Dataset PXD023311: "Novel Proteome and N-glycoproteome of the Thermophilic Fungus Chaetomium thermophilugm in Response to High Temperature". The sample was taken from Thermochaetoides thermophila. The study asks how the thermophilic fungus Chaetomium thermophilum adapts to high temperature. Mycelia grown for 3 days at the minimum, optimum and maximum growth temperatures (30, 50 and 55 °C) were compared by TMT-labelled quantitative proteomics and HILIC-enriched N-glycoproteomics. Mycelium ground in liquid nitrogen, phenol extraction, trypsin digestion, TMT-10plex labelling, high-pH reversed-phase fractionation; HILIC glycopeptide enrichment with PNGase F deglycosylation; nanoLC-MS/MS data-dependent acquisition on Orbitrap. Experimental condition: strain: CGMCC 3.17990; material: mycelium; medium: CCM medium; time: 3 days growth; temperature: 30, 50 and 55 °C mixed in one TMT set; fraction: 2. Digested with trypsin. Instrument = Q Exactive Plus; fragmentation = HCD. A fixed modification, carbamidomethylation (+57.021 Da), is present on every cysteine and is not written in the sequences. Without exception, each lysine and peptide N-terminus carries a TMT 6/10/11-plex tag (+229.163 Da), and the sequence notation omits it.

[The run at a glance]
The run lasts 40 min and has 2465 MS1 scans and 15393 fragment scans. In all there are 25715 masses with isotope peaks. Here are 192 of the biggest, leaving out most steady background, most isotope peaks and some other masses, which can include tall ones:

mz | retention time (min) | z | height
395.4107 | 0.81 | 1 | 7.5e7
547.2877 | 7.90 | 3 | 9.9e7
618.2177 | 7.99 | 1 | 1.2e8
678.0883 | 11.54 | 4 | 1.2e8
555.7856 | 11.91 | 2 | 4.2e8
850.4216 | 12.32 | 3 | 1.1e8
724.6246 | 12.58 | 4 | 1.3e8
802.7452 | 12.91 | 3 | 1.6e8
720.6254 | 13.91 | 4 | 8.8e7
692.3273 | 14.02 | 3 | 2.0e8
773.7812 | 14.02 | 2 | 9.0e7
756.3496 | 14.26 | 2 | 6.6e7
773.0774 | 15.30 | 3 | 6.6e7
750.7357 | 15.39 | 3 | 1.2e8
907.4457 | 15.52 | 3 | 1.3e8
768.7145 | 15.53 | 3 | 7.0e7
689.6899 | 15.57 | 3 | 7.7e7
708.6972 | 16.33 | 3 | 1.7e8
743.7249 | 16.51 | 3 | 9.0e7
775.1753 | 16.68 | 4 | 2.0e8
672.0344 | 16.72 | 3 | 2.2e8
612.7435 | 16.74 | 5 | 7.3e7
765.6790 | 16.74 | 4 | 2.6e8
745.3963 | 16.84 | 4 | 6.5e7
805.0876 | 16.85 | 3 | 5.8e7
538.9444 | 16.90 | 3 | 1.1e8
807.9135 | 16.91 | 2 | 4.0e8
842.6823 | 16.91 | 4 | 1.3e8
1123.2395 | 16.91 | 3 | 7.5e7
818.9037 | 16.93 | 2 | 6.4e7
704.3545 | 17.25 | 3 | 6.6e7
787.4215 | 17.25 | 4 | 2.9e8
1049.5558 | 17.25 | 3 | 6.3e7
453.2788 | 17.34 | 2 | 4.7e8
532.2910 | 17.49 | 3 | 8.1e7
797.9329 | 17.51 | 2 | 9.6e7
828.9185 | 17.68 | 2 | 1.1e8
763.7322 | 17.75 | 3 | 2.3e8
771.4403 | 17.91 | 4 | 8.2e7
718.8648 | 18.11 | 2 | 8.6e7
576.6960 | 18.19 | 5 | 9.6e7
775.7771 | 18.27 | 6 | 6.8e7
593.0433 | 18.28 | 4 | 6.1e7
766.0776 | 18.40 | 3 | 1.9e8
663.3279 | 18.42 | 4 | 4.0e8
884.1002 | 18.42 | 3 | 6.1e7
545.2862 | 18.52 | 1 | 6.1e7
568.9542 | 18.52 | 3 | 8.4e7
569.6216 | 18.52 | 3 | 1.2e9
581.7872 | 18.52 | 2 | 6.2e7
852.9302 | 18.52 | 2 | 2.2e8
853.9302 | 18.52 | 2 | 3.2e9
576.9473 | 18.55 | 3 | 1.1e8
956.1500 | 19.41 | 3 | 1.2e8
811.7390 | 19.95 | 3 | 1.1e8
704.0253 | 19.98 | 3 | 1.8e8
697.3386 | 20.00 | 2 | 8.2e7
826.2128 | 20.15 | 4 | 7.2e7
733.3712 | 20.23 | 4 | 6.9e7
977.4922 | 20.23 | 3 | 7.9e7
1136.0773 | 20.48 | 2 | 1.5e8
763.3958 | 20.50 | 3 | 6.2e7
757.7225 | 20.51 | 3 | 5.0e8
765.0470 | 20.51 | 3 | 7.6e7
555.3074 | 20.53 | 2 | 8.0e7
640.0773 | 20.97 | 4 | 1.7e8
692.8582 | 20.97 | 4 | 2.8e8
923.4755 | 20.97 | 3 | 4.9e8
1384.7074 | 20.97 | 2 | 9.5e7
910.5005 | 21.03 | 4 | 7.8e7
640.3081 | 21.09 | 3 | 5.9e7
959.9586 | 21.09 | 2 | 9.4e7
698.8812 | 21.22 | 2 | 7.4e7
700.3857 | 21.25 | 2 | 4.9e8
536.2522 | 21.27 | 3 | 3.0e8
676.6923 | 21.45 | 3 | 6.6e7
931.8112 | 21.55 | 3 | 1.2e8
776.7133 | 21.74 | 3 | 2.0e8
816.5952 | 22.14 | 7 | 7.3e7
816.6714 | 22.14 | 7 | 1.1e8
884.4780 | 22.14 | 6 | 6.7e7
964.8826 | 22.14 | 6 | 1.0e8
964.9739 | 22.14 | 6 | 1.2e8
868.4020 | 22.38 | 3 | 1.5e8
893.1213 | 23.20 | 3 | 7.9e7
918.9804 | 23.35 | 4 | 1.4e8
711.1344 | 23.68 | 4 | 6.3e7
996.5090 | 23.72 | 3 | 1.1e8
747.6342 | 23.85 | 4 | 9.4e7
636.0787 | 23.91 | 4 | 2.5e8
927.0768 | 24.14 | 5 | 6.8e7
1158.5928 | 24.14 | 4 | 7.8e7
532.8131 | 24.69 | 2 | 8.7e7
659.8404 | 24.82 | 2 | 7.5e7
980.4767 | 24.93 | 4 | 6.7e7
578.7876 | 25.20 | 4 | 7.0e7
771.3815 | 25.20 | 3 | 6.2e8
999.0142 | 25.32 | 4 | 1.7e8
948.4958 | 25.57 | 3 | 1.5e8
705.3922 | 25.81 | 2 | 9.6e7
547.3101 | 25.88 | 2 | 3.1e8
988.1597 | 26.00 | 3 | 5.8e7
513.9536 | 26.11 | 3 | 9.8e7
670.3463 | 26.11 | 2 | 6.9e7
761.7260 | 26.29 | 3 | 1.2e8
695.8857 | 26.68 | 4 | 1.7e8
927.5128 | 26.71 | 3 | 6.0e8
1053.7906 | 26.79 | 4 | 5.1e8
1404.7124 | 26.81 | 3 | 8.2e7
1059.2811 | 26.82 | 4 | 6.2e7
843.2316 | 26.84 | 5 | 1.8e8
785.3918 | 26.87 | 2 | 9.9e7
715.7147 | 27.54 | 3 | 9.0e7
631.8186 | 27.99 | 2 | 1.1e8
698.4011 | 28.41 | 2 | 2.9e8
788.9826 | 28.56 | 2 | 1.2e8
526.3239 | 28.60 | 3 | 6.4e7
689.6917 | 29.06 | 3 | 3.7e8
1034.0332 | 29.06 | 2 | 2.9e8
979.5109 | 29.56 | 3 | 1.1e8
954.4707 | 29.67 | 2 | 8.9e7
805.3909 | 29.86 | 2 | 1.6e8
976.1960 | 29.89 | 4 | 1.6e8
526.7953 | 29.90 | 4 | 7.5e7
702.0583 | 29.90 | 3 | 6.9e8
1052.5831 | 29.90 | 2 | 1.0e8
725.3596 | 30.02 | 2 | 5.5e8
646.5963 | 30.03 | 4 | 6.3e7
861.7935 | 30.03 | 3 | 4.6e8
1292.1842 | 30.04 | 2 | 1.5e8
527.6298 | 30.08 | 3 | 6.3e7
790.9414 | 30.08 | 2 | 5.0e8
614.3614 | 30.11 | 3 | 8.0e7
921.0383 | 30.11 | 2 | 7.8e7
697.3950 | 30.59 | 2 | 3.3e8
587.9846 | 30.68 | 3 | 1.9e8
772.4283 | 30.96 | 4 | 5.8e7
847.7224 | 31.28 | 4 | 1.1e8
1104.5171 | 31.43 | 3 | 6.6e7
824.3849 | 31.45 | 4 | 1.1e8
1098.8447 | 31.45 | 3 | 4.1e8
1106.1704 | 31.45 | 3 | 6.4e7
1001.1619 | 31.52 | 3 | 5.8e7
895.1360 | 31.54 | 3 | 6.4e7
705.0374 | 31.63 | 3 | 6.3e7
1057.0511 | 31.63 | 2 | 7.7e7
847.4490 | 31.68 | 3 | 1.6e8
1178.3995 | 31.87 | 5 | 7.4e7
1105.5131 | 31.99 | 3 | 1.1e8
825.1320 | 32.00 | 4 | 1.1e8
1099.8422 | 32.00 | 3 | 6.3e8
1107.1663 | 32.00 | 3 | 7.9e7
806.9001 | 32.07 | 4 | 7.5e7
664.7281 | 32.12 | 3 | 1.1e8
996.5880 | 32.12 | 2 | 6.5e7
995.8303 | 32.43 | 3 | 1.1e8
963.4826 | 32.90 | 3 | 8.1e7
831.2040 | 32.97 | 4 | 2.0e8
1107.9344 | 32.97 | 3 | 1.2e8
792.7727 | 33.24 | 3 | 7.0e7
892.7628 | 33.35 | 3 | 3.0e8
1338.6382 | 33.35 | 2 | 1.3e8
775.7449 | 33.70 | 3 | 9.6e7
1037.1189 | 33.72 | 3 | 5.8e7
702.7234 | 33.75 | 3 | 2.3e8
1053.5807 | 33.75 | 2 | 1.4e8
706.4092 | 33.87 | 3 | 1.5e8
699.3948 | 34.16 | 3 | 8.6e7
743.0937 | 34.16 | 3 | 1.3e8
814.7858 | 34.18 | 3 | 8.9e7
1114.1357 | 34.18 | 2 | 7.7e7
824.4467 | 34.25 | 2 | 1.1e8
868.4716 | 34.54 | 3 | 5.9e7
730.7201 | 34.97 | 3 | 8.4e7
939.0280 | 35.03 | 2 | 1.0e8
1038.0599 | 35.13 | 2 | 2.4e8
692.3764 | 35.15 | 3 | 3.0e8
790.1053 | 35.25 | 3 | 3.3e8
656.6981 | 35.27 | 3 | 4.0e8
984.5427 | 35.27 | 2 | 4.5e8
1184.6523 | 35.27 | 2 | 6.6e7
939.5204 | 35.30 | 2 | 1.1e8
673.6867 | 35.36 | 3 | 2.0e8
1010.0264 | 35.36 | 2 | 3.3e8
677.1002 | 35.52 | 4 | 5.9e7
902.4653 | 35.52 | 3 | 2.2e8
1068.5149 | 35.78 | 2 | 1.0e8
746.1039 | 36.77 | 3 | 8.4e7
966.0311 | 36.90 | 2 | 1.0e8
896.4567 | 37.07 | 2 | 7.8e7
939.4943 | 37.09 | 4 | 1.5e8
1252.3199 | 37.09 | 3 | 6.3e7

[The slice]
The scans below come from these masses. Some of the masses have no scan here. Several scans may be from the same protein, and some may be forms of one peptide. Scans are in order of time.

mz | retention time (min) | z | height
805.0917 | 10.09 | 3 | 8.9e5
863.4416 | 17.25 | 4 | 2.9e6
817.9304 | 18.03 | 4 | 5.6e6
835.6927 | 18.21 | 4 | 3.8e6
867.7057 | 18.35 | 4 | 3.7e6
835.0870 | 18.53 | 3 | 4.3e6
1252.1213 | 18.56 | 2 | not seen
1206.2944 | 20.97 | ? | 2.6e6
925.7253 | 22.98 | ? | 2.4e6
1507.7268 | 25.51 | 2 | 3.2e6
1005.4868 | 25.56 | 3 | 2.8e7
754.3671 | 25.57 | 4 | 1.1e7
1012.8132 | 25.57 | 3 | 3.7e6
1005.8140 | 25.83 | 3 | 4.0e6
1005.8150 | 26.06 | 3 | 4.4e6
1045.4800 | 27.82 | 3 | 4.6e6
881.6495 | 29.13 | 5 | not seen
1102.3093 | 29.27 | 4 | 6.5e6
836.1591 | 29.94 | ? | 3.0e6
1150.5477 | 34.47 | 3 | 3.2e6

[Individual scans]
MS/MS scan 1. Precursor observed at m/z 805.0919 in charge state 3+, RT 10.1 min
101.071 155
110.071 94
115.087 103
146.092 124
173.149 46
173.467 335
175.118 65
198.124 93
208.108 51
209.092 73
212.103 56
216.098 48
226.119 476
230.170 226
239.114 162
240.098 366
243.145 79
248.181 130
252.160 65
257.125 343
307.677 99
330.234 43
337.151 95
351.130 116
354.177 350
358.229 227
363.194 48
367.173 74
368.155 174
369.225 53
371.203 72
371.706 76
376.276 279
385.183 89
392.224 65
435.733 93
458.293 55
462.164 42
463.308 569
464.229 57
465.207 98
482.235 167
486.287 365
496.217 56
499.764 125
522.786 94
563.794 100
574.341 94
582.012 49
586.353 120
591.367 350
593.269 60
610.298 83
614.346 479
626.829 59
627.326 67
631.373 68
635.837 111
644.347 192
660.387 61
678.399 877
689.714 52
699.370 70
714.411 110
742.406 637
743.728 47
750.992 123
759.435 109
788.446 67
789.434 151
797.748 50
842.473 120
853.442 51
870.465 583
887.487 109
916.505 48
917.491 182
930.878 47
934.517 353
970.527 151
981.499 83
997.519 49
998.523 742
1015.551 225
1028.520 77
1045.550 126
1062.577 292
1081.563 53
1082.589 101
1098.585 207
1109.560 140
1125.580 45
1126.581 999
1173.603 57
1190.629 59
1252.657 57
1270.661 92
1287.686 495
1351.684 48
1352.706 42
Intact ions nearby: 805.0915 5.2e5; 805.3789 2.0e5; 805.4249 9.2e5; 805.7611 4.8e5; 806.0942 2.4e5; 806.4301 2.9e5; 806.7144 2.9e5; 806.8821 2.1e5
Matched peaks:
y1	376.28
y2	463.31
y3	591.37
y4	678.40
y6	934.52
y7	1062.58
y8	1190.63
y9	1287.69
y9++	644.35
y15++	1028.52
b1	358.23
b2	486.29
b3	614.35
b4	742.41
b5	870.47
b6	998.52
b7	1126.58
b9	1351.68
y3-NH3	574.34
y4-H2O	660.39
y5-H2O	788.45
y5-NH3	789.43
y6-H2O	916.51
y6-NH3	917.49
y7-NH3	1045.55
y7-H2O++	522.79
y8-NH3	1173.60
y9-NH3	1270.66
y9-NH3++	635.84
y10-H2O++	699.37
b5-NH3	853.44
b6-NH3	981.50
b7-NH3	1109.56
a1	330.23
a2	458.29
a3	586.35
a4	714.41
a5	842.47
a6	970.53
a7	1098.59
internal QP-CO	198.12
internal QS	216.10
internal QP	226.12
internal QQ	257.13
internal QQP	354.18
internal QQQ	385.18
internal QQQP	482.24
internal PQQQQ	610.30
Q immonium	101.07
tag ion	230.17
Putative IDs: {"QQQQQQQPQQQQSQSK": "very strong"}
From: Uncharacterized protein (CTHT_0035080, G0S6P1, Chaetomium thermophilum)

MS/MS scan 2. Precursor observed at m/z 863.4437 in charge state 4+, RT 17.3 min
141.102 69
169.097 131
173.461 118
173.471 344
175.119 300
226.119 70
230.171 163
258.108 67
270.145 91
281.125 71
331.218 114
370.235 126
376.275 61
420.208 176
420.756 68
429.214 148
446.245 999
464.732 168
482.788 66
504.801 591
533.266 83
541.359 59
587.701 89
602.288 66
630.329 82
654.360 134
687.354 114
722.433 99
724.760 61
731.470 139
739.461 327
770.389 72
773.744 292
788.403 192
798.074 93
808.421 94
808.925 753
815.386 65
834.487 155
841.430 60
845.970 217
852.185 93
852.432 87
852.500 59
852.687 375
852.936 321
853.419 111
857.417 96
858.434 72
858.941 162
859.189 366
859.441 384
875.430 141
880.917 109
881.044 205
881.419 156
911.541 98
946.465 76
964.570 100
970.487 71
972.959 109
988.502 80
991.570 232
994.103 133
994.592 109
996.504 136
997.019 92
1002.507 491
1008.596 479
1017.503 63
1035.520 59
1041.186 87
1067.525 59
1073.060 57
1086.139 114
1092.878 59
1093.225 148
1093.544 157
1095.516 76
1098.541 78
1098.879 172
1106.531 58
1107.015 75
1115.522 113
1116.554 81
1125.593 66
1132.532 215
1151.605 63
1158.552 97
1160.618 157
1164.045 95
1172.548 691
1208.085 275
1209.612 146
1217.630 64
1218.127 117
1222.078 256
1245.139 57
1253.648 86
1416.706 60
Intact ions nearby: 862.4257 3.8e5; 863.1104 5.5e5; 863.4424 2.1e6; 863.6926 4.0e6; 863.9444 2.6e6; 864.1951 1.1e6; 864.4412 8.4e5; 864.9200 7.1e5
Matched peaks:
y1	175.12
y4	541.36
y6	739.46
y6++	370.24
y7++	420.76
y8	911.54
y9	1008.60
y9++	504.80
y16++	845.97
y18+++	654.36
y22+++	773.74
y23++	1217.63
y25+++	859.44
y30+++	1002.51
b1	331.22
b2	446.25
b4	630.33
b5	687.35
b6	788.40
b7	875.43
b8	946.47
b9	1017.50
b10	1132.53
b16++	880.92
b18++	972.96
b21++	1115.52
b22++	1172.55
b23++	1222.08
b31+++	1092.88
y6-NH3	722.43
y9-NH3	991.57
y22-NH3++	1151.61
b6-H2O	770.39
b7-H2O	857.42
b21-H2O++	1106.53
b21-NH3++	1107.02
b22-NH3++	1164.05
precursor-H2O++++	858.94
precursor-NH3++++	859.19
internal PA-CO	141.10
internal PA	169.10
internal AAD	258.11
internal PAT	270.15
tag ion	230.17
b16++ isotope	881.42
y23++ isotope	1218.13
Putative IDs: {"TDPSGTSAADASAENRPSPSTNVPATPTPLRR": "very strong"}
From: HECT-type E3 ubiquitin transferase (CTHT_0005350, G0RY44, Chaetomium thermophilum)

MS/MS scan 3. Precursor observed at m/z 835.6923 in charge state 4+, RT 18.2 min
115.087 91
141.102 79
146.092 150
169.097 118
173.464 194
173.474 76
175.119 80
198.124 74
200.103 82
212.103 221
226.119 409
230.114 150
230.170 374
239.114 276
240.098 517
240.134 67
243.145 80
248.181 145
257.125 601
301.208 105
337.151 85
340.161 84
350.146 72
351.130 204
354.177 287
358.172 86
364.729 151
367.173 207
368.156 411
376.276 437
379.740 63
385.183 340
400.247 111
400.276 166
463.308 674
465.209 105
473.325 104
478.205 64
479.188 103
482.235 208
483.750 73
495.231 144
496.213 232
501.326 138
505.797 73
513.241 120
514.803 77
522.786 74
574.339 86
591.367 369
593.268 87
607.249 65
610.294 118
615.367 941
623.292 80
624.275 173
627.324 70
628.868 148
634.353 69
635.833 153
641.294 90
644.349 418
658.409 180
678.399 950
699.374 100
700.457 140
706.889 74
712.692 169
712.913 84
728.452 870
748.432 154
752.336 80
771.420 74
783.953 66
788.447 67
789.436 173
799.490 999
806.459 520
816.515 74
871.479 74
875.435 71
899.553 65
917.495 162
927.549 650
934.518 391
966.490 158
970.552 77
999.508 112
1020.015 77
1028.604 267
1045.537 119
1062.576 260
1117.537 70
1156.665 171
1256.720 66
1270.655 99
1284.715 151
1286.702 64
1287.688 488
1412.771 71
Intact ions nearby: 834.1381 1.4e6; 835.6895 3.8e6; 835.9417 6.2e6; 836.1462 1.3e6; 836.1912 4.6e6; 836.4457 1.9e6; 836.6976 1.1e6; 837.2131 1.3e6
Relative to scan 1, this peptide measures about 926.49 Da heavier. Recurring here: that scan's y1, y2, y3, y4, y6, y7, y9 and y9++. Shifted by that mass: scan 1's b1 to 1284.72 (b10 here), b2 to 1412.77 (b11 here).
Matched peaks:
y1	376.28
y2	463.31
y3	591.37
y4	678.40
y5	806.46
y6	934.52
y7	1062.58
y9	1287.69
y9++	644.35
b1	301.21
b2	400.28
b3	501.33
b4	615.37
b5	728.45
b6	799.49
b7	927.55
b8	1028.60
b9	1156.67
b10	1284.72
b11	1412.77
y3-NH3	574.34
y5-H2O	788.45
y5-NH3	789.44
y6-NH3	917.50
y7-H2O++	522.79
y9-NH3	1270.66
y9-NH3++	635.83
y10-H2O++	699.37
y15-NH3++	1020.02
a3	473.33
a5	700.46
a7	899.55
a10	1256.72
internal QP-CO	198.12
internal AQ	200.10
internal QT-H2O	212.10
internal QP	226.12
internal QT	230.11
internal QQ	257.13
internal QTQ-H2O	340.16
internal QQP	354.18
internal QTQ	358.17
internal QQQ	385.18
internal QQQP	482.24
internal QQQQ	513.24
internal PQQQQ	610.29
tag ion	230.17
Putative IDs: {"AVTNLAQTQQQQQQQQPQQQQSQSK": "very strong"}
From: Uncharacterized protein (CTHT_0035080, G0S6P1, Chaetomium thermophilum)

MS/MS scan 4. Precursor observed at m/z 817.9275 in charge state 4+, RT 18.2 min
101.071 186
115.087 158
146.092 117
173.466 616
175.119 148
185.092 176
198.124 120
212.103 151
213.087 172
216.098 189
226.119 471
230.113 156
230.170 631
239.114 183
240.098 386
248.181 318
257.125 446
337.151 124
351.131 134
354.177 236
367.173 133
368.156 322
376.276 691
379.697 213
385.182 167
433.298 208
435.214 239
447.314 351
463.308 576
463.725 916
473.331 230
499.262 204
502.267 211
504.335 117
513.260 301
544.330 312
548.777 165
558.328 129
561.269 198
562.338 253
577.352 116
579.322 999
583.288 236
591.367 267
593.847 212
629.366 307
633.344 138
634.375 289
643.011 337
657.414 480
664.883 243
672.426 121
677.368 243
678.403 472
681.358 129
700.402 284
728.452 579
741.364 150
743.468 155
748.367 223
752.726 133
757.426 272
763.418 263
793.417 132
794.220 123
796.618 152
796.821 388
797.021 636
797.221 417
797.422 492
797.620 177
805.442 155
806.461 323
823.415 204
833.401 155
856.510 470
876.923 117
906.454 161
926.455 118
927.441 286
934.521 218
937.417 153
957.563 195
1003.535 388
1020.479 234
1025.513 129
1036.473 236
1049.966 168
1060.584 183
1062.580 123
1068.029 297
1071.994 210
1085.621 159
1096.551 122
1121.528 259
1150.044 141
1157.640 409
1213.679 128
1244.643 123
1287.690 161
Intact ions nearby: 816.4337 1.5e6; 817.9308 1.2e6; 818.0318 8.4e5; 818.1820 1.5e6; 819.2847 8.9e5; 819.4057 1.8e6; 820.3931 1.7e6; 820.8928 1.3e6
Compared with scan 3, the neutral mass is about 71.06 Da lighter. The peaks in common include that scan's y1, y2, y3, y4, y5, y6, y7 and y9. Moved by the same mass: that scan's b8 to 957.56 (b7 here), b9 to 1085.62 (b8 here), b10 to 1213.68 (b9 here).
Matched peaks:
y1	376.28
y2	463.31
y3	591.37
y4	678.40
y5	806.46
y6	934.52
y7	1062.58
y9	1287.69
b3	544.33
b4	657.41
b5	728.45
b6	856.51
b7	957.56
b8	1085.62
b9	1213.68
Q immonium	101.07
tag ion	230.17
Putative IDs: {"VTNLAQTQQQQQQQQPQQQQSQSK": "very strong"}
From: Uncharacterized protein (CTHT_0035080, G0S6P1, Chaetomium thermophilum)

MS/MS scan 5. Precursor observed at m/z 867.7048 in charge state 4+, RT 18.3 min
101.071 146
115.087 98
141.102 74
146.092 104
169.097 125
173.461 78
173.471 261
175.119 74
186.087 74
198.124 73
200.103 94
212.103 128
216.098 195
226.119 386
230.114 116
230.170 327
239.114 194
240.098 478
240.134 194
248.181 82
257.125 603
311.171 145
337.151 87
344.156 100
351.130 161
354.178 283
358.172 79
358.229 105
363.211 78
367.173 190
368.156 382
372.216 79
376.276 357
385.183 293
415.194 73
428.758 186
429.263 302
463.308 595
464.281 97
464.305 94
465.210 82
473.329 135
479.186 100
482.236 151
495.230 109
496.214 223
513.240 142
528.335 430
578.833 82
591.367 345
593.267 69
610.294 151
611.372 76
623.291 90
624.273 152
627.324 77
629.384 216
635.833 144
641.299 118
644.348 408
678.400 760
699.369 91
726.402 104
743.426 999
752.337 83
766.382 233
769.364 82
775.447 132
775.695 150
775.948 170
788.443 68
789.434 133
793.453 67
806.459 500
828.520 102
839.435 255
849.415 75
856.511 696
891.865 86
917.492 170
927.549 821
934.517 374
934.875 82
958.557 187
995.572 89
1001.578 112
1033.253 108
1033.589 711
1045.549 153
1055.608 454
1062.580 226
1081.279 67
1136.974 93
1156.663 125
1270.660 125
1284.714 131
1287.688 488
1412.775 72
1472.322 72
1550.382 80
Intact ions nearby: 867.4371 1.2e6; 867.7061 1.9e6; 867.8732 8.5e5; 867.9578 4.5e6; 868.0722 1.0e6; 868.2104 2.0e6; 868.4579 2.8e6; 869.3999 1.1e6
Compared with scan 3, the neutral mass is about 128.05 Da heavier. Shared peaks include that scan's y2, y3, y4, y5, y6, y7, y9 and y9++. Moved by the same mass: that scan's b1 to 429.26 (b2 here), b2 to 528.34 (b3 here), b3 to 629.38 (b4 here), b4 to 743.43 (b5 here), b5 to 856.51 (b6 here).
Matched peaks:
y1	376.28
y2	463.31
y3	591.37
y4	678.40
y5	806.46
y6	934.52
y7	1062.58
y9	1287.69
y9++	644.35
b1	358.23
b2	429.26
b3	528.34
b4	629.38
b5	743.43
b6	856.51
b7	927.55
b8	1055.61
b9	1156.66
b10	1284.71
b11	1412.78
y5-H2O	788.44
y5-NH3	789.43
y6-NH3	917.49
y7-NH3	1045.55
y9-NH3	1270.66
y9-NH3++	635.83
y10-H2O++	699.37
b4-H2O	611.37
b5-NH3	726.40
a6	828.52
internal QP-CO	198.12
internal AQ	200.10
internal QT-H2O	212.10
internal TN	216.10
internal QP	226.12
internal QT	230.11
internal QQ	257.13
internal QQS	344.16
internal QQP	354.18
internal QTQ	358.17
internal QQQ	385.18
internal QQQP	482.24
internal QQQQ	513.24
internal PQQQQ	610.29
Q immonium	101.07
tag ion	230.17
Putative IDs: {"QAVTNLAQTQQQQQQQQPQQQQSQSK": "very strong"}
From: Uncharacterized protein (CTHT_0035080, G0S6P1, Chaetomium thermophilum)

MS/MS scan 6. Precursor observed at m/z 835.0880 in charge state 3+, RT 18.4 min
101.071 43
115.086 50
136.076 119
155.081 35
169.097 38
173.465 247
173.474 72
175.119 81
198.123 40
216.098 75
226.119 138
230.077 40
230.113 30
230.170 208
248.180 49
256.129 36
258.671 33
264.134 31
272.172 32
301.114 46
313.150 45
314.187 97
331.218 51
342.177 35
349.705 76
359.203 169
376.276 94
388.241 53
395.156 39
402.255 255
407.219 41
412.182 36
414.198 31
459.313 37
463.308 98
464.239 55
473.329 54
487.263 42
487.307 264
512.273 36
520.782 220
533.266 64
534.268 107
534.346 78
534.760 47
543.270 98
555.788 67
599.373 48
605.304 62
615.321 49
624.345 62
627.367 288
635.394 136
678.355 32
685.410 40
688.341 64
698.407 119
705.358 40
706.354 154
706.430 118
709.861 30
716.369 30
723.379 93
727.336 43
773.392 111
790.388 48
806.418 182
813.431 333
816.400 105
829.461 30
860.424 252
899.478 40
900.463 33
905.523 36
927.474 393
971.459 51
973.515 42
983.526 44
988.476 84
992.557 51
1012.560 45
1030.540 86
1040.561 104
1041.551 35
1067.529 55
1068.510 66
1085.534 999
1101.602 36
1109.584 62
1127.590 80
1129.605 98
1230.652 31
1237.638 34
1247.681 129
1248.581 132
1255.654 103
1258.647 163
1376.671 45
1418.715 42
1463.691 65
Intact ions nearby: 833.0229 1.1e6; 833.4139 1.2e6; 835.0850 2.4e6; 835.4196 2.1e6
Matched peaks:
y1	175.12
y3	359.20
y4	487.26
y5	615.32
y6	716.37
y7	773.39
y8	860.42
y9	988.48
y10	1085.53
y10++	543.27
y13	1463.69
b1	331.22
b2	402.26
b4	627.37
b5	698.41
b6	813.43
b7	927.47
b8	1040.56
b9	1127.59
b10	1255.65
b11	1418.72
y3-NH3	342.18
y9-NH3	971.46
y10-H2O	1067.53
y10-NH3	1068.51
y10-H2O++	534.27
y10-NH3++	534.76
b9-H2O	1109.58
b10-H2O	1237.64
a4	599.37
a7	899.48
a8	1012.56
internal AP	169.10
internal PQ-CO	198.12
internal SQ	216.10
internal PQ	226.12
internal DN	230.08
internal TQ	230.11
internal ADN	301.11
internal PQS	313.15
internal PQAD	412.18
internal ADNL	414.20
Q immonium	101.07
Y immonium	136.08
tag ion	230.17
Putative IDs: {"TAPQADNLSQYPQSGTQQPSR": "very strong"}
From: RNA polymerase II degradation factor 1 (CTHT_0035110, G0S6P4, Chaetomium thermophilum)

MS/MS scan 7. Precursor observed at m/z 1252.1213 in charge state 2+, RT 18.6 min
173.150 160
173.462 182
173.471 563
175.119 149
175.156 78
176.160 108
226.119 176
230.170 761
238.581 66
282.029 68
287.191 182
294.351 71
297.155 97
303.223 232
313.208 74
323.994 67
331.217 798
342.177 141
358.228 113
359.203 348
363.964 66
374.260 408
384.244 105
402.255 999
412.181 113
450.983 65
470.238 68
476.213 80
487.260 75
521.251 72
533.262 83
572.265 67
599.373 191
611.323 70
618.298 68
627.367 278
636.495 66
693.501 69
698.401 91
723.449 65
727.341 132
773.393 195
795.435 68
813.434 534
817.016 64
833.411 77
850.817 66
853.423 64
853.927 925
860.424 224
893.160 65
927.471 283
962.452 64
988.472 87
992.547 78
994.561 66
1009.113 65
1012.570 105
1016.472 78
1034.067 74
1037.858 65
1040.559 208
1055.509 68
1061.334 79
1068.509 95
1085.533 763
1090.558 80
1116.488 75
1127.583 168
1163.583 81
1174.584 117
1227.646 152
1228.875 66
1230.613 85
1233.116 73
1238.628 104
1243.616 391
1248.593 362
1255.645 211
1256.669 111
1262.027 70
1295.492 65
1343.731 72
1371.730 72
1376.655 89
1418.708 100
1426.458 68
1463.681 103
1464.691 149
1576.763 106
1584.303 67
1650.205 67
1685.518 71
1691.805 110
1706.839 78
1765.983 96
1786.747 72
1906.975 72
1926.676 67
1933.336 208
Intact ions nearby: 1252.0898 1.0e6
The same neutral mass as scan 6, at another charge and at about the same time. The peaks in common include scan 6's y1, y3, y4, y7, y8, y9, y10 and y13.
Matched peaks:
y1	175.12
y3	359.20
y4	487.26
y7	773.39
y8	860.42
y9	988.47
y10	1085.53
y11	1248.59
y12	1376.66
y13	1463.68
y14	1576.76
b1	331.22
b2	402.26
b4	627.37
b5	698.40
b6	813.43
b7	927.47
b8	1040.56
b9	1127.58
b10	1255.65
b11	1418.71
y3-NH3	342.18
y4-NH3	470.24
y10-NH3	1068.51
b2-H2O	384.24
b10-NH3	1238.63
a1	303.22
a2	374.26
a4	599.37
a10	1227.65
precursor-NH3++	1243.62
internal PQ	226.12
internal APQ	297.16
internal PQAD	412.18
internal SQYP	476.21
tag ion	230.17
y13 isotope	1464.69
Putative IDs: {"TAPQADNLSQYPQSGTQQPSR": "very strong"}
From: RNA polymerase II degradation factor 1 (CTHT_0035110, G0S6P4, Chaetomium thermophilum)

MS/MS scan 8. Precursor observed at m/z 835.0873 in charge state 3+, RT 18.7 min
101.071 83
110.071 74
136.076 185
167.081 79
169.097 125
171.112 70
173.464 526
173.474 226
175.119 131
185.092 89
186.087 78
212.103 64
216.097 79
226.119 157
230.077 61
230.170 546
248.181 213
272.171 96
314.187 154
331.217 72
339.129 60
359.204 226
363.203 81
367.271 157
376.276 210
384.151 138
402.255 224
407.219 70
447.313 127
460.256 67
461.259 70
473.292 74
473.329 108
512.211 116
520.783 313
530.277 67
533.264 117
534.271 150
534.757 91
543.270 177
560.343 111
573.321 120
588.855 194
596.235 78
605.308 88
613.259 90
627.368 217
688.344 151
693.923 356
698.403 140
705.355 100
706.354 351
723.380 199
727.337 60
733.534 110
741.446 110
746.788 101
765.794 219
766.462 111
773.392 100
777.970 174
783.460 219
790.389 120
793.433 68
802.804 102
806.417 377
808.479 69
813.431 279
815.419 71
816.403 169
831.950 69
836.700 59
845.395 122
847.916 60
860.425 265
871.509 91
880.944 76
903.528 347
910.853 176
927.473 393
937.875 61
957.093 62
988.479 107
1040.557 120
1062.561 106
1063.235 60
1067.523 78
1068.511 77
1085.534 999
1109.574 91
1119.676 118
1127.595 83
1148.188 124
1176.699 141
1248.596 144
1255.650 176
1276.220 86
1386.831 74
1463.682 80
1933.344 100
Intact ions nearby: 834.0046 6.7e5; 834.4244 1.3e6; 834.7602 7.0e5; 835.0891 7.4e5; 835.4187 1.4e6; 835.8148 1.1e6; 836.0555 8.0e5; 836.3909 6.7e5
The same precursor as scan 6 and at about the same time. Shared peaks include scan 6's y1, y3, y7, y8, y9, y10, y10++ and y13.
Matched peaks:
y1	175.12
y3	359.20
y7	773.39
y8	860.43
y9	988.48
y10	1085.53
y10++	543.27
y11	1248.60
y13	1463.68
b1	331.22
b2	402.26
b4	627.37
b5	698.40
b6	813.43
b7	927.47
b8	1040.56
b9	1127.60
b10	1255.65
y10-H2O	1067.52
y10-NH3	1068.51
y10-NH3++	534.76
b9-H2O	1109.57
Q immonium	101.07
Y immonium	136.08
tag ion	230.17
Putative IDs: {"TAPQADNLSQYPQSGTQQPSR": "very strong"}
From: RNA polymerase II degradation factor 1 (CTHT_0035110, G0S6P4, Chaetomium thermophilum)

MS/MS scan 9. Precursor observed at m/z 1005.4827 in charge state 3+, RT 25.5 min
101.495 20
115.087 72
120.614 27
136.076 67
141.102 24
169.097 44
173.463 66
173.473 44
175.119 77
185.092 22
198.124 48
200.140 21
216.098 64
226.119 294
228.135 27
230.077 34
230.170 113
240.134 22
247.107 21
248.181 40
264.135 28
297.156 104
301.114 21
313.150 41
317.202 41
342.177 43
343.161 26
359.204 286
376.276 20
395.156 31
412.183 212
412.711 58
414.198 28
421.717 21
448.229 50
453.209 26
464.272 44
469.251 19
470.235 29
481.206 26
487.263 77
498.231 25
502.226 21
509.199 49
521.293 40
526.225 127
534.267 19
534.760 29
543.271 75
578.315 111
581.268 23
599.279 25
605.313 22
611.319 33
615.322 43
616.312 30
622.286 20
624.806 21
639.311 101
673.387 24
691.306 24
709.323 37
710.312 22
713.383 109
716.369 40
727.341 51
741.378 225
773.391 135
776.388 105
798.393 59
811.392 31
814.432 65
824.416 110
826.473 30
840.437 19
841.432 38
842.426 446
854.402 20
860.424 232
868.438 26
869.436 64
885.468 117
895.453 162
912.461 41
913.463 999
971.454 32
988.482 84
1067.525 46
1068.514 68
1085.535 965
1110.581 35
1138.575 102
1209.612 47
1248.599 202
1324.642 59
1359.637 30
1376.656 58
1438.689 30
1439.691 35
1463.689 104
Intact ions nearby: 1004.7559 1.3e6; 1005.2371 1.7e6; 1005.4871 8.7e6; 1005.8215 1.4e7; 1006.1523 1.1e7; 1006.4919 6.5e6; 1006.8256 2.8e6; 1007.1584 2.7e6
Against scan 6, this peptide measures about 511.18 Da heavier. The peaks in common include scan 6's y5, y6, y7, y8, y9, y10, y10++ and y13. Moved by the same mass: that scan's b4 to 1138.58 (b9 here), b5 to 1209.61 (b10 here), b6 to 1324.64 (b11 here), b7 to 1438.69 (b12 here).
Matched peaks:
y1	175.12
y3	359.20
y4	487.26
y5	615.32
y6	716.37
y7	773.39
y8	860.42
y9	988.48
y10	1085.54
y10++	543.27
y11	1248.60
y11++	624.81
y12	1376.66
y13	1463.69
b1	317.20
b2	464.27
b3	521.29
b4	578.32
b5	741.38
b6	842.43
b7	913.46
b9	1138.58
b10	1209.61
b11	1324.64
b12	1438.69
y3-NH3	342.18
y4-H2O	469.25
y4-NH3	470.24
y9-NH3	971.45
y10-H2O	1067.53
y10-NH3	1068.51
y10-H2O++	534.27
y10-NH3++	534.76
y12-NH3	1359.64
b6-H2O	824.42
b7-H2O	895.45
a5	713.38
a6	814.43
a7	885.47
a9	1110.58
internal AP-CO	141.10
internal AP	169.10
internal PS	185.09
internal PQ-CO	198.12
internal NL-CO	200.14
internal SQ	216.10
internal PQ	226.12
internal NL	228.14
internal DN	230.08
internal APQ	297.16
internal ADN	301.11
internal PQS	313.15
internal DNL	343.16
internal PQAD	412.18
internal ADNL	414.20
internal PQADN	526.23
internal PQSGTQ	599.28
internal PQADNL	639.31
Y immonium	136.08
tag ion	230.17
b12 isotope	1439.69
Putative IDs: {"SFGGYTAPQADNLSQYPQSGTQQPSR": "very strong"}
From: RNA polymerase II degradation factor 1 (CTHT_0035110, G0S6P4, Chaetomium thermophilum)

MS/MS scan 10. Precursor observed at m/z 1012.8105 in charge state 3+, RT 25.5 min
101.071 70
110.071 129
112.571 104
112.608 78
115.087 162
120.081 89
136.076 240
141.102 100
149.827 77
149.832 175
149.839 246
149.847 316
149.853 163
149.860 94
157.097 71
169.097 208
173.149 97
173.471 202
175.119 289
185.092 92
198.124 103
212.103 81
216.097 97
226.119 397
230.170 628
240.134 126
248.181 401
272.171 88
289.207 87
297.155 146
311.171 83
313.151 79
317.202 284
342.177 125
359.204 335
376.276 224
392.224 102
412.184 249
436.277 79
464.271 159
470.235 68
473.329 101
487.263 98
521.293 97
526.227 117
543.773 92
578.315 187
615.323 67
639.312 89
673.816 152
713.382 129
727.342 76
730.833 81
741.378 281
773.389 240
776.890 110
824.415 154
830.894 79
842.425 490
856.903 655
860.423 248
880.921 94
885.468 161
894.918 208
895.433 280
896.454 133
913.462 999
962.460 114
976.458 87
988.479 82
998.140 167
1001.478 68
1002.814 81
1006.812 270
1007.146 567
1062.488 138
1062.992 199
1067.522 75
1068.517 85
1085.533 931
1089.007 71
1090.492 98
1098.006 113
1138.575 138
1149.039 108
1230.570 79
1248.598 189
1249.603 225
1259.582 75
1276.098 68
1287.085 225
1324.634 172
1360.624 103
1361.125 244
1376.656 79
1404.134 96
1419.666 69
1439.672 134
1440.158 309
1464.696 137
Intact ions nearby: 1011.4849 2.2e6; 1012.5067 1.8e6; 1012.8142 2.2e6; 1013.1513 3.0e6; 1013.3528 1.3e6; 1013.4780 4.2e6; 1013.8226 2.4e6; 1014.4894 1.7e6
Matched peaks: -
Putative IDs: unidentified

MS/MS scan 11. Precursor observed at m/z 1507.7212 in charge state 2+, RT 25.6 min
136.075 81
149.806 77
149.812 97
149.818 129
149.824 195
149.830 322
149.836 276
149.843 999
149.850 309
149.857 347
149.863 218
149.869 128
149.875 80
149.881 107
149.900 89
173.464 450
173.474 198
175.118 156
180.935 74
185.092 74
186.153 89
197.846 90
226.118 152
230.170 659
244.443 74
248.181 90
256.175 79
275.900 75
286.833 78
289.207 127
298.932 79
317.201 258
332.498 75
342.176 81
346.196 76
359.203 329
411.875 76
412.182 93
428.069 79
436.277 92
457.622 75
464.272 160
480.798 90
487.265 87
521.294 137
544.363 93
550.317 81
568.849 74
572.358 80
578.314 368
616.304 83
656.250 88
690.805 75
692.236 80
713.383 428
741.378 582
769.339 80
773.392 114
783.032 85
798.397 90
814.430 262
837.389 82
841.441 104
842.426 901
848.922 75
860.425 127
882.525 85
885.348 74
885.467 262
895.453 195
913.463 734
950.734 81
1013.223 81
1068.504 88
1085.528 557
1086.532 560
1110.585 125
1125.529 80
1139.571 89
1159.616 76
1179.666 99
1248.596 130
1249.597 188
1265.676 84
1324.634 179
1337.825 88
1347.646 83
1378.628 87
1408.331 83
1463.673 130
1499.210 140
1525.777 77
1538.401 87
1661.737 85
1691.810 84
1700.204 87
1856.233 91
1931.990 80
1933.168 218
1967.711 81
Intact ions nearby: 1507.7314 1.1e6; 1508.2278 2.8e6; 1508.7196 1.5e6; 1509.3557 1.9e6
The same neutral mass as scan 9, at another charge and at about the same time. The peaks in common include that scan's y1, y3, y4, y7, y8, y10, y11 and y13.
Matched peaks:
y1	175.12
y3	359.20
y4	487.27
y7	773.39
y8	860.43
y10	1085.53
y11	1248.60
y13	1463.67
b1	317.20
b2	464.27
b3	521.29
b4	578.31
b5	741.38
b6	842.43
b7	913.46
b11	1324.63
y3-NH3	342.18
y10-NH3	1068.50
y15-NH3++	837.39
b7-H2O	895.45
a1	289.21
a2	436.28
a4	550.32
a5	713.38
a6	814.43
a7	885.47
precursor-NH3++	1499.21
internal PQAD	412.18
Y immonium	136.08
tag ion	230.17
y10 isotope	1086.53
y11 isotope	1249.60
Putative IDs: {"SFGGYTAPQADNLSQYPQSGTQQPSR": "very strong"}
From: RNA polymerase II degradation factor 1 (CTHT_0035110, G0S6P4, Chaetomium thermophilum)

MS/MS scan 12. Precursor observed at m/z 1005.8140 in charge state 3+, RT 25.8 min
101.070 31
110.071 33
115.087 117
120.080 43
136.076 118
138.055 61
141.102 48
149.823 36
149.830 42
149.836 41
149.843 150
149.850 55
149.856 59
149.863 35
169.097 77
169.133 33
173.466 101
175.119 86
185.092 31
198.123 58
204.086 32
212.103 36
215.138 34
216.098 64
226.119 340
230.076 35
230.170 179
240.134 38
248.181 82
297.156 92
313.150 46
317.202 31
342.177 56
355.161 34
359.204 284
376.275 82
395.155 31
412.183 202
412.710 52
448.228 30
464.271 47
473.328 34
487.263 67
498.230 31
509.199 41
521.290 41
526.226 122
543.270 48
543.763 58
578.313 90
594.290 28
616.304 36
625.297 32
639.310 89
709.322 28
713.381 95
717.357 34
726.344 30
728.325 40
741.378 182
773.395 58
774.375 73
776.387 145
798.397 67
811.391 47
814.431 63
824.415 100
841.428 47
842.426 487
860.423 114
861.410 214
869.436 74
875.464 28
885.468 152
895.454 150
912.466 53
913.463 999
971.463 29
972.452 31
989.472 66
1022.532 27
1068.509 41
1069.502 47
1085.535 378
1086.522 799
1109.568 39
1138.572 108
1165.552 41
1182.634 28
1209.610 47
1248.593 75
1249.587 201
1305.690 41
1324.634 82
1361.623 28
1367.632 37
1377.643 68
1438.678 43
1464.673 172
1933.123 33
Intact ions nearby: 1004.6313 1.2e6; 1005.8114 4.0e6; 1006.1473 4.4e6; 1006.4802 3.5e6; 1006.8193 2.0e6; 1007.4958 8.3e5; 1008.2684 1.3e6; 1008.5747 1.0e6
Against scan 11, this peptide measures about 0.99 Da heavier. The peaks in common include that scan's b4, b5, b6, b7, b11, y1, y3 and y4. Moved by the same mass: scan 11's y7 to 774.38, y8 to 861.41, y10 to 1086.52, y11 to 1249.59, y13 to 1464.67.
Matched peaks:
y1	175.12
y3	359.20
y4	487.26
y5	616.30
y6	717.36
y7	774.38
y8	861.41
y9	989.47
y10	1086.52
y10++	543.76
y11	1249.59
y11++	625.30
y12	1377.64
y13	1464.67
b1	317.20
b2	464.27
b3	521.29
b4	578.31
b5	741.38
b6	842.43
b7	913.46
b9	1138.57
b10	1209.61
b11	1324.63
b12	1438.68
y3-NH3	342.18
y9-H2O	971.46
y10-H2O	1068.51
y10-NH3	1069.50
b6-H2O	824.42
b7-H2O	895.45
a5	713.38
a6	814.43
a7	885.47
internal AP-CO	141.10
internal AP	169.10
internal PS	185.09
internal PQ-CO	198.12
internal SQ	216.10
internal PQ	226.12
internal DN	230.08
internal APQ	297.16
internal PQS	313.15
internal Q[Deamidated]QP	355.16
internal PQAD	412.18
internal PQADN	526.23
internal PQADNL	639.31
Q immonium	101.07
F immonium	120.08
Y immonium	136.08
tag ion	230.17
Putative IDs: {"SFGGYTAPQADNLSQYPQSGTQ[Deamidated]QPSR": "strong"}
From: RNA polymerase II degradation factor 1 (CTHT_0035110, G0S6P4, Chaetomium thermophilum)

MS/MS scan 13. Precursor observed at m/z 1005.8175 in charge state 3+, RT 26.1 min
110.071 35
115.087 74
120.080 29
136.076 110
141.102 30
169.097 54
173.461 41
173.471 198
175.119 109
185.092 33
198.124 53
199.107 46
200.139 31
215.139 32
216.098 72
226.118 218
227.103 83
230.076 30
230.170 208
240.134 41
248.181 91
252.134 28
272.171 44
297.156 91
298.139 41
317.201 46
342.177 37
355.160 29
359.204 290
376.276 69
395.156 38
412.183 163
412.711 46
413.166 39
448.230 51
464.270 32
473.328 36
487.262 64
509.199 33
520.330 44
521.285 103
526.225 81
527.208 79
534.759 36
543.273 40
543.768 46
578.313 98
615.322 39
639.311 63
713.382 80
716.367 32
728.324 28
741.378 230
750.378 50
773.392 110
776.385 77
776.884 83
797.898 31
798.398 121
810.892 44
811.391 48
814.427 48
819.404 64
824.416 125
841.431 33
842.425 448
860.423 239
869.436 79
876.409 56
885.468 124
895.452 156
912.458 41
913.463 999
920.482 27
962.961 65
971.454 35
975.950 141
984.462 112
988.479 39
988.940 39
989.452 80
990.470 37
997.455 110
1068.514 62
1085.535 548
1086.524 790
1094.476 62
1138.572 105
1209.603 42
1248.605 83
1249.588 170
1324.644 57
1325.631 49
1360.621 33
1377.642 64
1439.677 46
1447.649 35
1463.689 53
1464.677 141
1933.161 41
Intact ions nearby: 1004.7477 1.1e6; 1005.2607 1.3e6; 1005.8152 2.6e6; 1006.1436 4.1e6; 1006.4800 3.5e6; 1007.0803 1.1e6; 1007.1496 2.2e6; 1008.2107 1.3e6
The same precursor as scan 12 and at about the same time. A modification may sit on another residue here, which would move the fragments between the two sites. Shared peaks include that scan's b9, b10, b11, y1, y3, y4, y12 and y13.
Matched peaks:
y1	175.12
y3	359.20
y4	487.26
y5	615.32
y6	716.37
y7	773.39
y8	860.42
y9	988.48
y10	1085.54
y10++	543.27
y11	1248.61
y12	1377.64
y13	1464.68
b1	317.20
b2	464.27
b4	578.31
b5	741.38
b6	842.43
b7	913.46
b9	1138.57
b10	1209.60
b11	1324.64
y3-NH3	342.18
y9-NH3	971.45
y10-NH3	1068.51
y10-NH3++	534.76
y12-NH3	1360.62
y13-NH3	1447.65
b6-H2O	824.42
b7-H2O	895.45
a5	713.38
a6	814.43
a7	885.47
internal AP-CO	141.10
internal AP	169.10
internal PS	185.09
internal PQ-CO	198.12
internal QS	216.10
internal PQ	226.12
internal DN	230.08
internal APQ	297.16
internal PQAD	412.18
internal PQADN	526.23
internal PQADNL	639.31
F immonium	120.08
Y immonium	136.08
tag ion	230.17
Putative IDs: {"SFGGYTAPQADNLSQ[Deamidated]YPQSGTQQPSR": "moderate", "SFGGYTAPQADNLSQYPQ[Deamidated]SGTQQPSR": "very weak"}
These differ only in where the modification sits.
From: RNA polymerase II degradation factor 1 (CTHT_0035110, G0S6P4, Chaetomium thermophilum)

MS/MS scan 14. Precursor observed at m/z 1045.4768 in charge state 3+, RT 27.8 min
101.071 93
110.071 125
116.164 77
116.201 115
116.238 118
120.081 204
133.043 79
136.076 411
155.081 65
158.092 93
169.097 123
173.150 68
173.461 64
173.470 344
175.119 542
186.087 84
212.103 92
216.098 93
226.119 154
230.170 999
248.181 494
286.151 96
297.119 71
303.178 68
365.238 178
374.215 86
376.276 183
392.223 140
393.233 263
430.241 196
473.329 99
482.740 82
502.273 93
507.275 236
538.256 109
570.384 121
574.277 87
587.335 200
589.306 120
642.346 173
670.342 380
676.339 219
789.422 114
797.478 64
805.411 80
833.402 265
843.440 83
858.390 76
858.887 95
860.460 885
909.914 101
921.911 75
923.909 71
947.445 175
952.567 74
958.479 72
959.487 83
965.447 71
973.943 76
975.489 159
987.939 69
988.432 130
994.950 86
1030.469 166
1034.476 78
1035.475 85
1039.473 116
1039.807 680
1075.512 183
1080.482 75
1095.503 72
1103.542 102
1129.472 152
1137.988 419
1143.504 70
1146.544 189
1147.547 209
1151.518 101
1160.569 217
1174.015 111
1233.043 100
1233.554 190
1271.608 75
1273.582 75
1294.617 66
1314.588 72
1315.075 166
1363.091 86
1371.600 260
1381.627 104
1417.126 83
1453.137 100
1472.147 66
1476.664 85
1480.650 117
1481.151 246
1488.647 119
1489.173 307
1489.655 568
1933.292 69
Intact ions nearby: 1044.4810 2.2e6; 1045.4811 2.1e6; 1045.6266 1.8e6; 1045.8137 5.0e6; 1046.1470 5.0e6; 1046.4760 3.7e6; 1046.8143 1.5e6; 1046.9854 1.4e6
Matched peaks: -
Putative IDs: no confident match

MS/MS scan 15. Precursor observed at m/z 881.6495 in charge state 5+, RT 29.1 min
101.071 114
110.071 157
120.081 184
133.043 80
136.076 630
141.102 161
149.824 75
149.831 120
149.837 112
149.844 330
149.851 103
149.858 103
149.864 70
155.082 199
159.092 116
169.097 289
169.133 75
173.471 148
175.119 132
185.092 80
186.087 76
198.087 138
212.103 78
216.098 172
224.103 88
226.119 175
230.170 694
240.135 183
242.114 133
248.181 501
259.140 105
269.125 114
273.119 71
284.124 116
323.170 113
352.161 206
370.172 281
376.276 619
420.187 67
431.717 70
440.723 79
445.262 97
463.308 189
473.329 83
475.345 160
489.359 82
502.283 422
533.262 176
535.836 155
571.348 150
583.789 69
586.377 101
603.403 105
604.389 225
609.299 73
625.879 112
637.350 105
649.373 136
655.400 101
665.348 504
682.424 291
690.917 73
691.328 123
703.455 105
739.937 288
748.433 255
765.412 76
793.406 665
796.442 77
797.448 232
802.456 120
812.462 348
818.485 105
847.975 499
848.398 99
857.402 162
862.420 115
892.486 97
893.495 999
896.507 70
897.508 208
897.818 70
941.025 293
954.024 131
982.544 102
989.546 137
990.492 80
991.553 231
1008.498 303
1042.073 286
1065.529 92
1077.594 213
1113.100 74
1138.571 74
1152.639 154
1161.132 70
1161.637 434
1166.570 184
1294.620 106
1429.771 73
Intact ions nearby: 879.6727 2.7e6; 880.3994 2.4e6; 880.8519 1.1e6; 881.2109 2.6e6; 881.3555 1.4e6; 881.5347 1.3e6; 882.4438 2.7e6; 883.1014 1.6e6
Matched peaks:
y1	376.28
y2	463.31
y4	649.37
y5	796.44
y6	893.50
y7++	625.88
y8++	682.42
y9++	739.94
y10++	797.45
y11++	847.98
y12++	897.51
y13++	941.03
y14++	991.55
y15++	1042.07
y16++	1077.59
y17++	1113.10
y18++	1161.64
y22+++	897.82
b3	445.26
b4	502.28
b5	665.35
b6	793.41
b8	1008.50
b10	1166.57
b11	1294.62
y14-H2O++	982.54
y18-H2O++	1152.64
b7-H2O	862.42
b8-H2O	990.49
a5	637.35
a6	765.41
a10	1138.57
internal AP-CO	141.10
internal PG	155.08
internal AP	169.10
internal QG	186.09
internal QS-H2O	198.09
internal QS	216.10
internal PGS-H2O	224.10
internal QP	226.12
internal PAA	240.14
internal PGS	242.11
internal SQG	273.12
internal PGSQ	370.17
internal AGYQ	420.19
internal DLK	586.38
Q immonium	101.07
F immonium	120.08
Y immonium	136.08
tag ion	230.17
Putative IDs: {"SGAGYQSQGTQSFNAPGSQPAATTSVTDDLKPFGESK": "very strong"}
From: RNA polymerase II degradation factor 1 (CTHT_0035110, G0S6P4, Chaetomium thermophilum)

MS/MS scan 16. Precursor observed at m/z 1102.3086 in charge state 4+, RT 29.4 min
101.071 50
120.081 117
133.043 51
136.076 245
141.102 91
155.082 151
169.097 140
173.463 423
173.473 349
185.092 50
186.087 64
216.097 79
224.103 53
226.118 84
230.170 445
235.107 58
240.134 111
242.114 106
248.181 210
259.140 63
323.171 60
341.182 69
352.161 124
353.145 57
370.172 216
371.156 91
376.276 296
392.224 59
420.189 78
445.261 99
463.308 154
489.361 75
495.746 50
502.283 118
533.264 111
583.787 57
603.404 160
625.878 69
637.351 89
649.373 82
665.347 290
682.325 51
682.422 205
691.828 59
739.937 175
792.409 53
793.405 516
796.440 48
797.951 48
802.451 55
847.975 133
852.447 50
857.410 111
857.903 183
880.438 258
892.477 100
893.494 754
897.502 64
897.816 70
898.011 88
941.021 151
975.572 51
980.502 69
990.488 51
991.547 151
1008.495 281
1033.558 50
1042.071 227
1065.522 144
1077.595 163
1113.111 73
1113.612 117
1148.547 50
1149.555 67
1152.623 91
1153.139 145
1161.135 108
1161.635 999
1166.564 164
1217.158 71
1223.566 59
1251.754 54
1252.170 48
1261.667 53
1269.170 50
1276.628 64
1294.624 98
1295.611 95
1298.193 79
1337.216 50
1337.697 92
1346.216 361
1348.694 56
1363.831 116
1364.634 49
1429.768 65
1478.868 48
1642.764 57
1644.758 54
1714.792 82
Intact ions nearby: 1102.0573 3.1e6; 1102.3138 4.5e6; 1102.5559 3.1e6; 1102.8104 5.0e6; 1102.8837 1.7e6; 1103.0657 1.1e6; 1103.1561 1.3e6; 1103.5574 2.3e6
Matched peaks:
y1	376.28
y2	463.31
y4	649.37
y5	796.44
y6	893.49
y7++	625.88
y8	1363.83
y8++	682.42
y9	1478.87
y9++	739.94
y11++	847.98
y12++	897.50
y13++	941.02
y14++	991.55
y15++	1042.07
y16++	1077.60
y17++	1113.11
y18++	1161.64
y20++	1269.17
y22++	1346.22
y22+++	897.82
b3	445.26
b4	502.28
b5	665.35
b6	793.41
b7	880.44
b8	1008.50
b9	1065.52
b10	1166.56
b11	1294.62
b15	1714.79
y15-NH3++	1033.56
y18-H2O++	1152.62
y19-NH3++	1217.16
y22-H2O++	1337.22
y22-NH3++	1337.70
b8-H2O	990.49
b10-H2O	1148.55
b12-NH3	1364.63
a5	637.35
a7	852.45
a8	980.50
internal AP-CO	141.10
internal PG	155.08
internal AP	169.10
internal QG	186.09
internal QS	216.10
internal PGS-H2O	224.10
internal QP	226.12
internal SF	235.11
internal PAA	240.13
internal PGS	242.11
internal PAAT	341.18
internal PGSQ	370.17
internal AGYQ	420.19
Q immonium	101.07
F immonium	120.08
Y immonium	136.08
tag ion	230.17
y12++ isotope	898.01
y17++ isotope	1113.61
b10-H2O isotope	1149.56
Putative IDs: {"SGAGYQSQGTQSFN[Deamidated]APGSQPAATTSVTDDLKPFGESK selected as M+1": "strong"}
From: RNA polymerase II degradation factor 1 (CTHT_0035110, G0S6P4, Chaetomium thermophilum)

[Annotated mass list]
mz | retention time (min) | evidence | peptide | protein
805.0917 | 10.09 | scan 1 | QQQQQQQPQQQQSQSK | Uncharacterized protein (G0S6P1)
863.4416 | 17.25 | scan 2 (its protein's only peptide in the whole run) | TDPSGTSAADASAENRPSPSTNVPATPTPLRR | HECT-type E3 ubiquitin transferase (G0RY44) (rests on one peptide)
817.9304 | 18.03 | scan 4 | VTNLAQTQQQQQQQQPQQQQSQSK | Uncharacterized protein (G0S6P1)
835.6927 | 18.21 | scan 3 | AVTNLAQTQQQQQQQQPQQQQSQSK | Uncharacterized protein (G0S6P1)
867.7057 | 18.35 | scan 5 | QAVTNLAQTQQQQQQQQPQQQQSQSK | Uncharacterized protein (G0S6P1)
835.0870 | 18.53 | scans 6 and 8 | TAPQADNLSQYPQSGTQQPSR | RNA polymerase II degradation factor 1 (G0S6P4)
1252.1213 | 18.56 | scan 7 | TAPQADNLSQYPQSGTQQPSR | RNA polymerase II degradation factor 1 (G0S6P4)
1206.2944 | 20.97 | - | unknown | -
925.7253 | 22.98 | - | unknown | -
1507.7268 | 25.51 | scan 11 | SFGGYTAPQADNLSQYPQSGTQQPSR | RNA polymerase II degradation factor 1 (G0S6P4)
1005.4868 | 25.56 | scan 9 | SFGGYTAPQADNLSQYPQSGTQQPSR | RNA polymerase II degradation factor 1 (G0S6P4)
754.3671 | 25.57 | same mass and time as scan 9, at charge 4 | SFGGYTAPQADNLSQYPQSGTQQPSR | RNA polymerase II degradation factor 1 (G0S6P4)
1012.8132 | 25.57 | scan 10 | unknown | -
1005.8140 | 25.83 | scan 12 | SFGGYTAPQADNLSQYPQSGTQ[Deamidated]QPSR | RNA polymerase II degradation factor 1 (G0S6P4)
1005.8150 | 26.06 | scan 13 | SFGGYTAPQADNLSQ[Deamidated]YPQSGTQQPSR (site uncertain) | RNA polymerase II degradation factor 1 (G0S6P4)
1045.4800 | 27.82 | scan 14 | unknown | -
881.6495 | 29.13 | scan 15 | SGAGYQSQGTQSFNAPGSQPAATTSVTDDLKPFGESK | RNA polymerase II degradation factor 1 (G0S6P4)
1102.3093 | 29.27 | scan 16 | SGAGYQSQGTQSFN[Deamidated]APGSQPAATTSVTDDLKPFGESK selected as M+1 | RNA polymerase II degradation factor 1 (G0S6P4)
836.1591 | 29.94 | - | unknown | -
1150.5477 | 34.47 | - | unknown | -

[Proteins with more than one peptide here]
- Scans 1, 3, 4 and 5: 4 peptides of Uncharacterized protein (CTHT_0035080, G0S6P1, Chaetomium thermophilum). These scans cover residues 10-35 of its 135 residues.
- Scans 6, 7, 8, 9, 11, 12, 13, 15 and 16: 3 peptides of RNA polymerase II degradation factor 1 (CTHT_0035110, G0S6P4, Chaetomium thermophilum). These scans cover residues 648-673 and 812-848 of its 955 residues.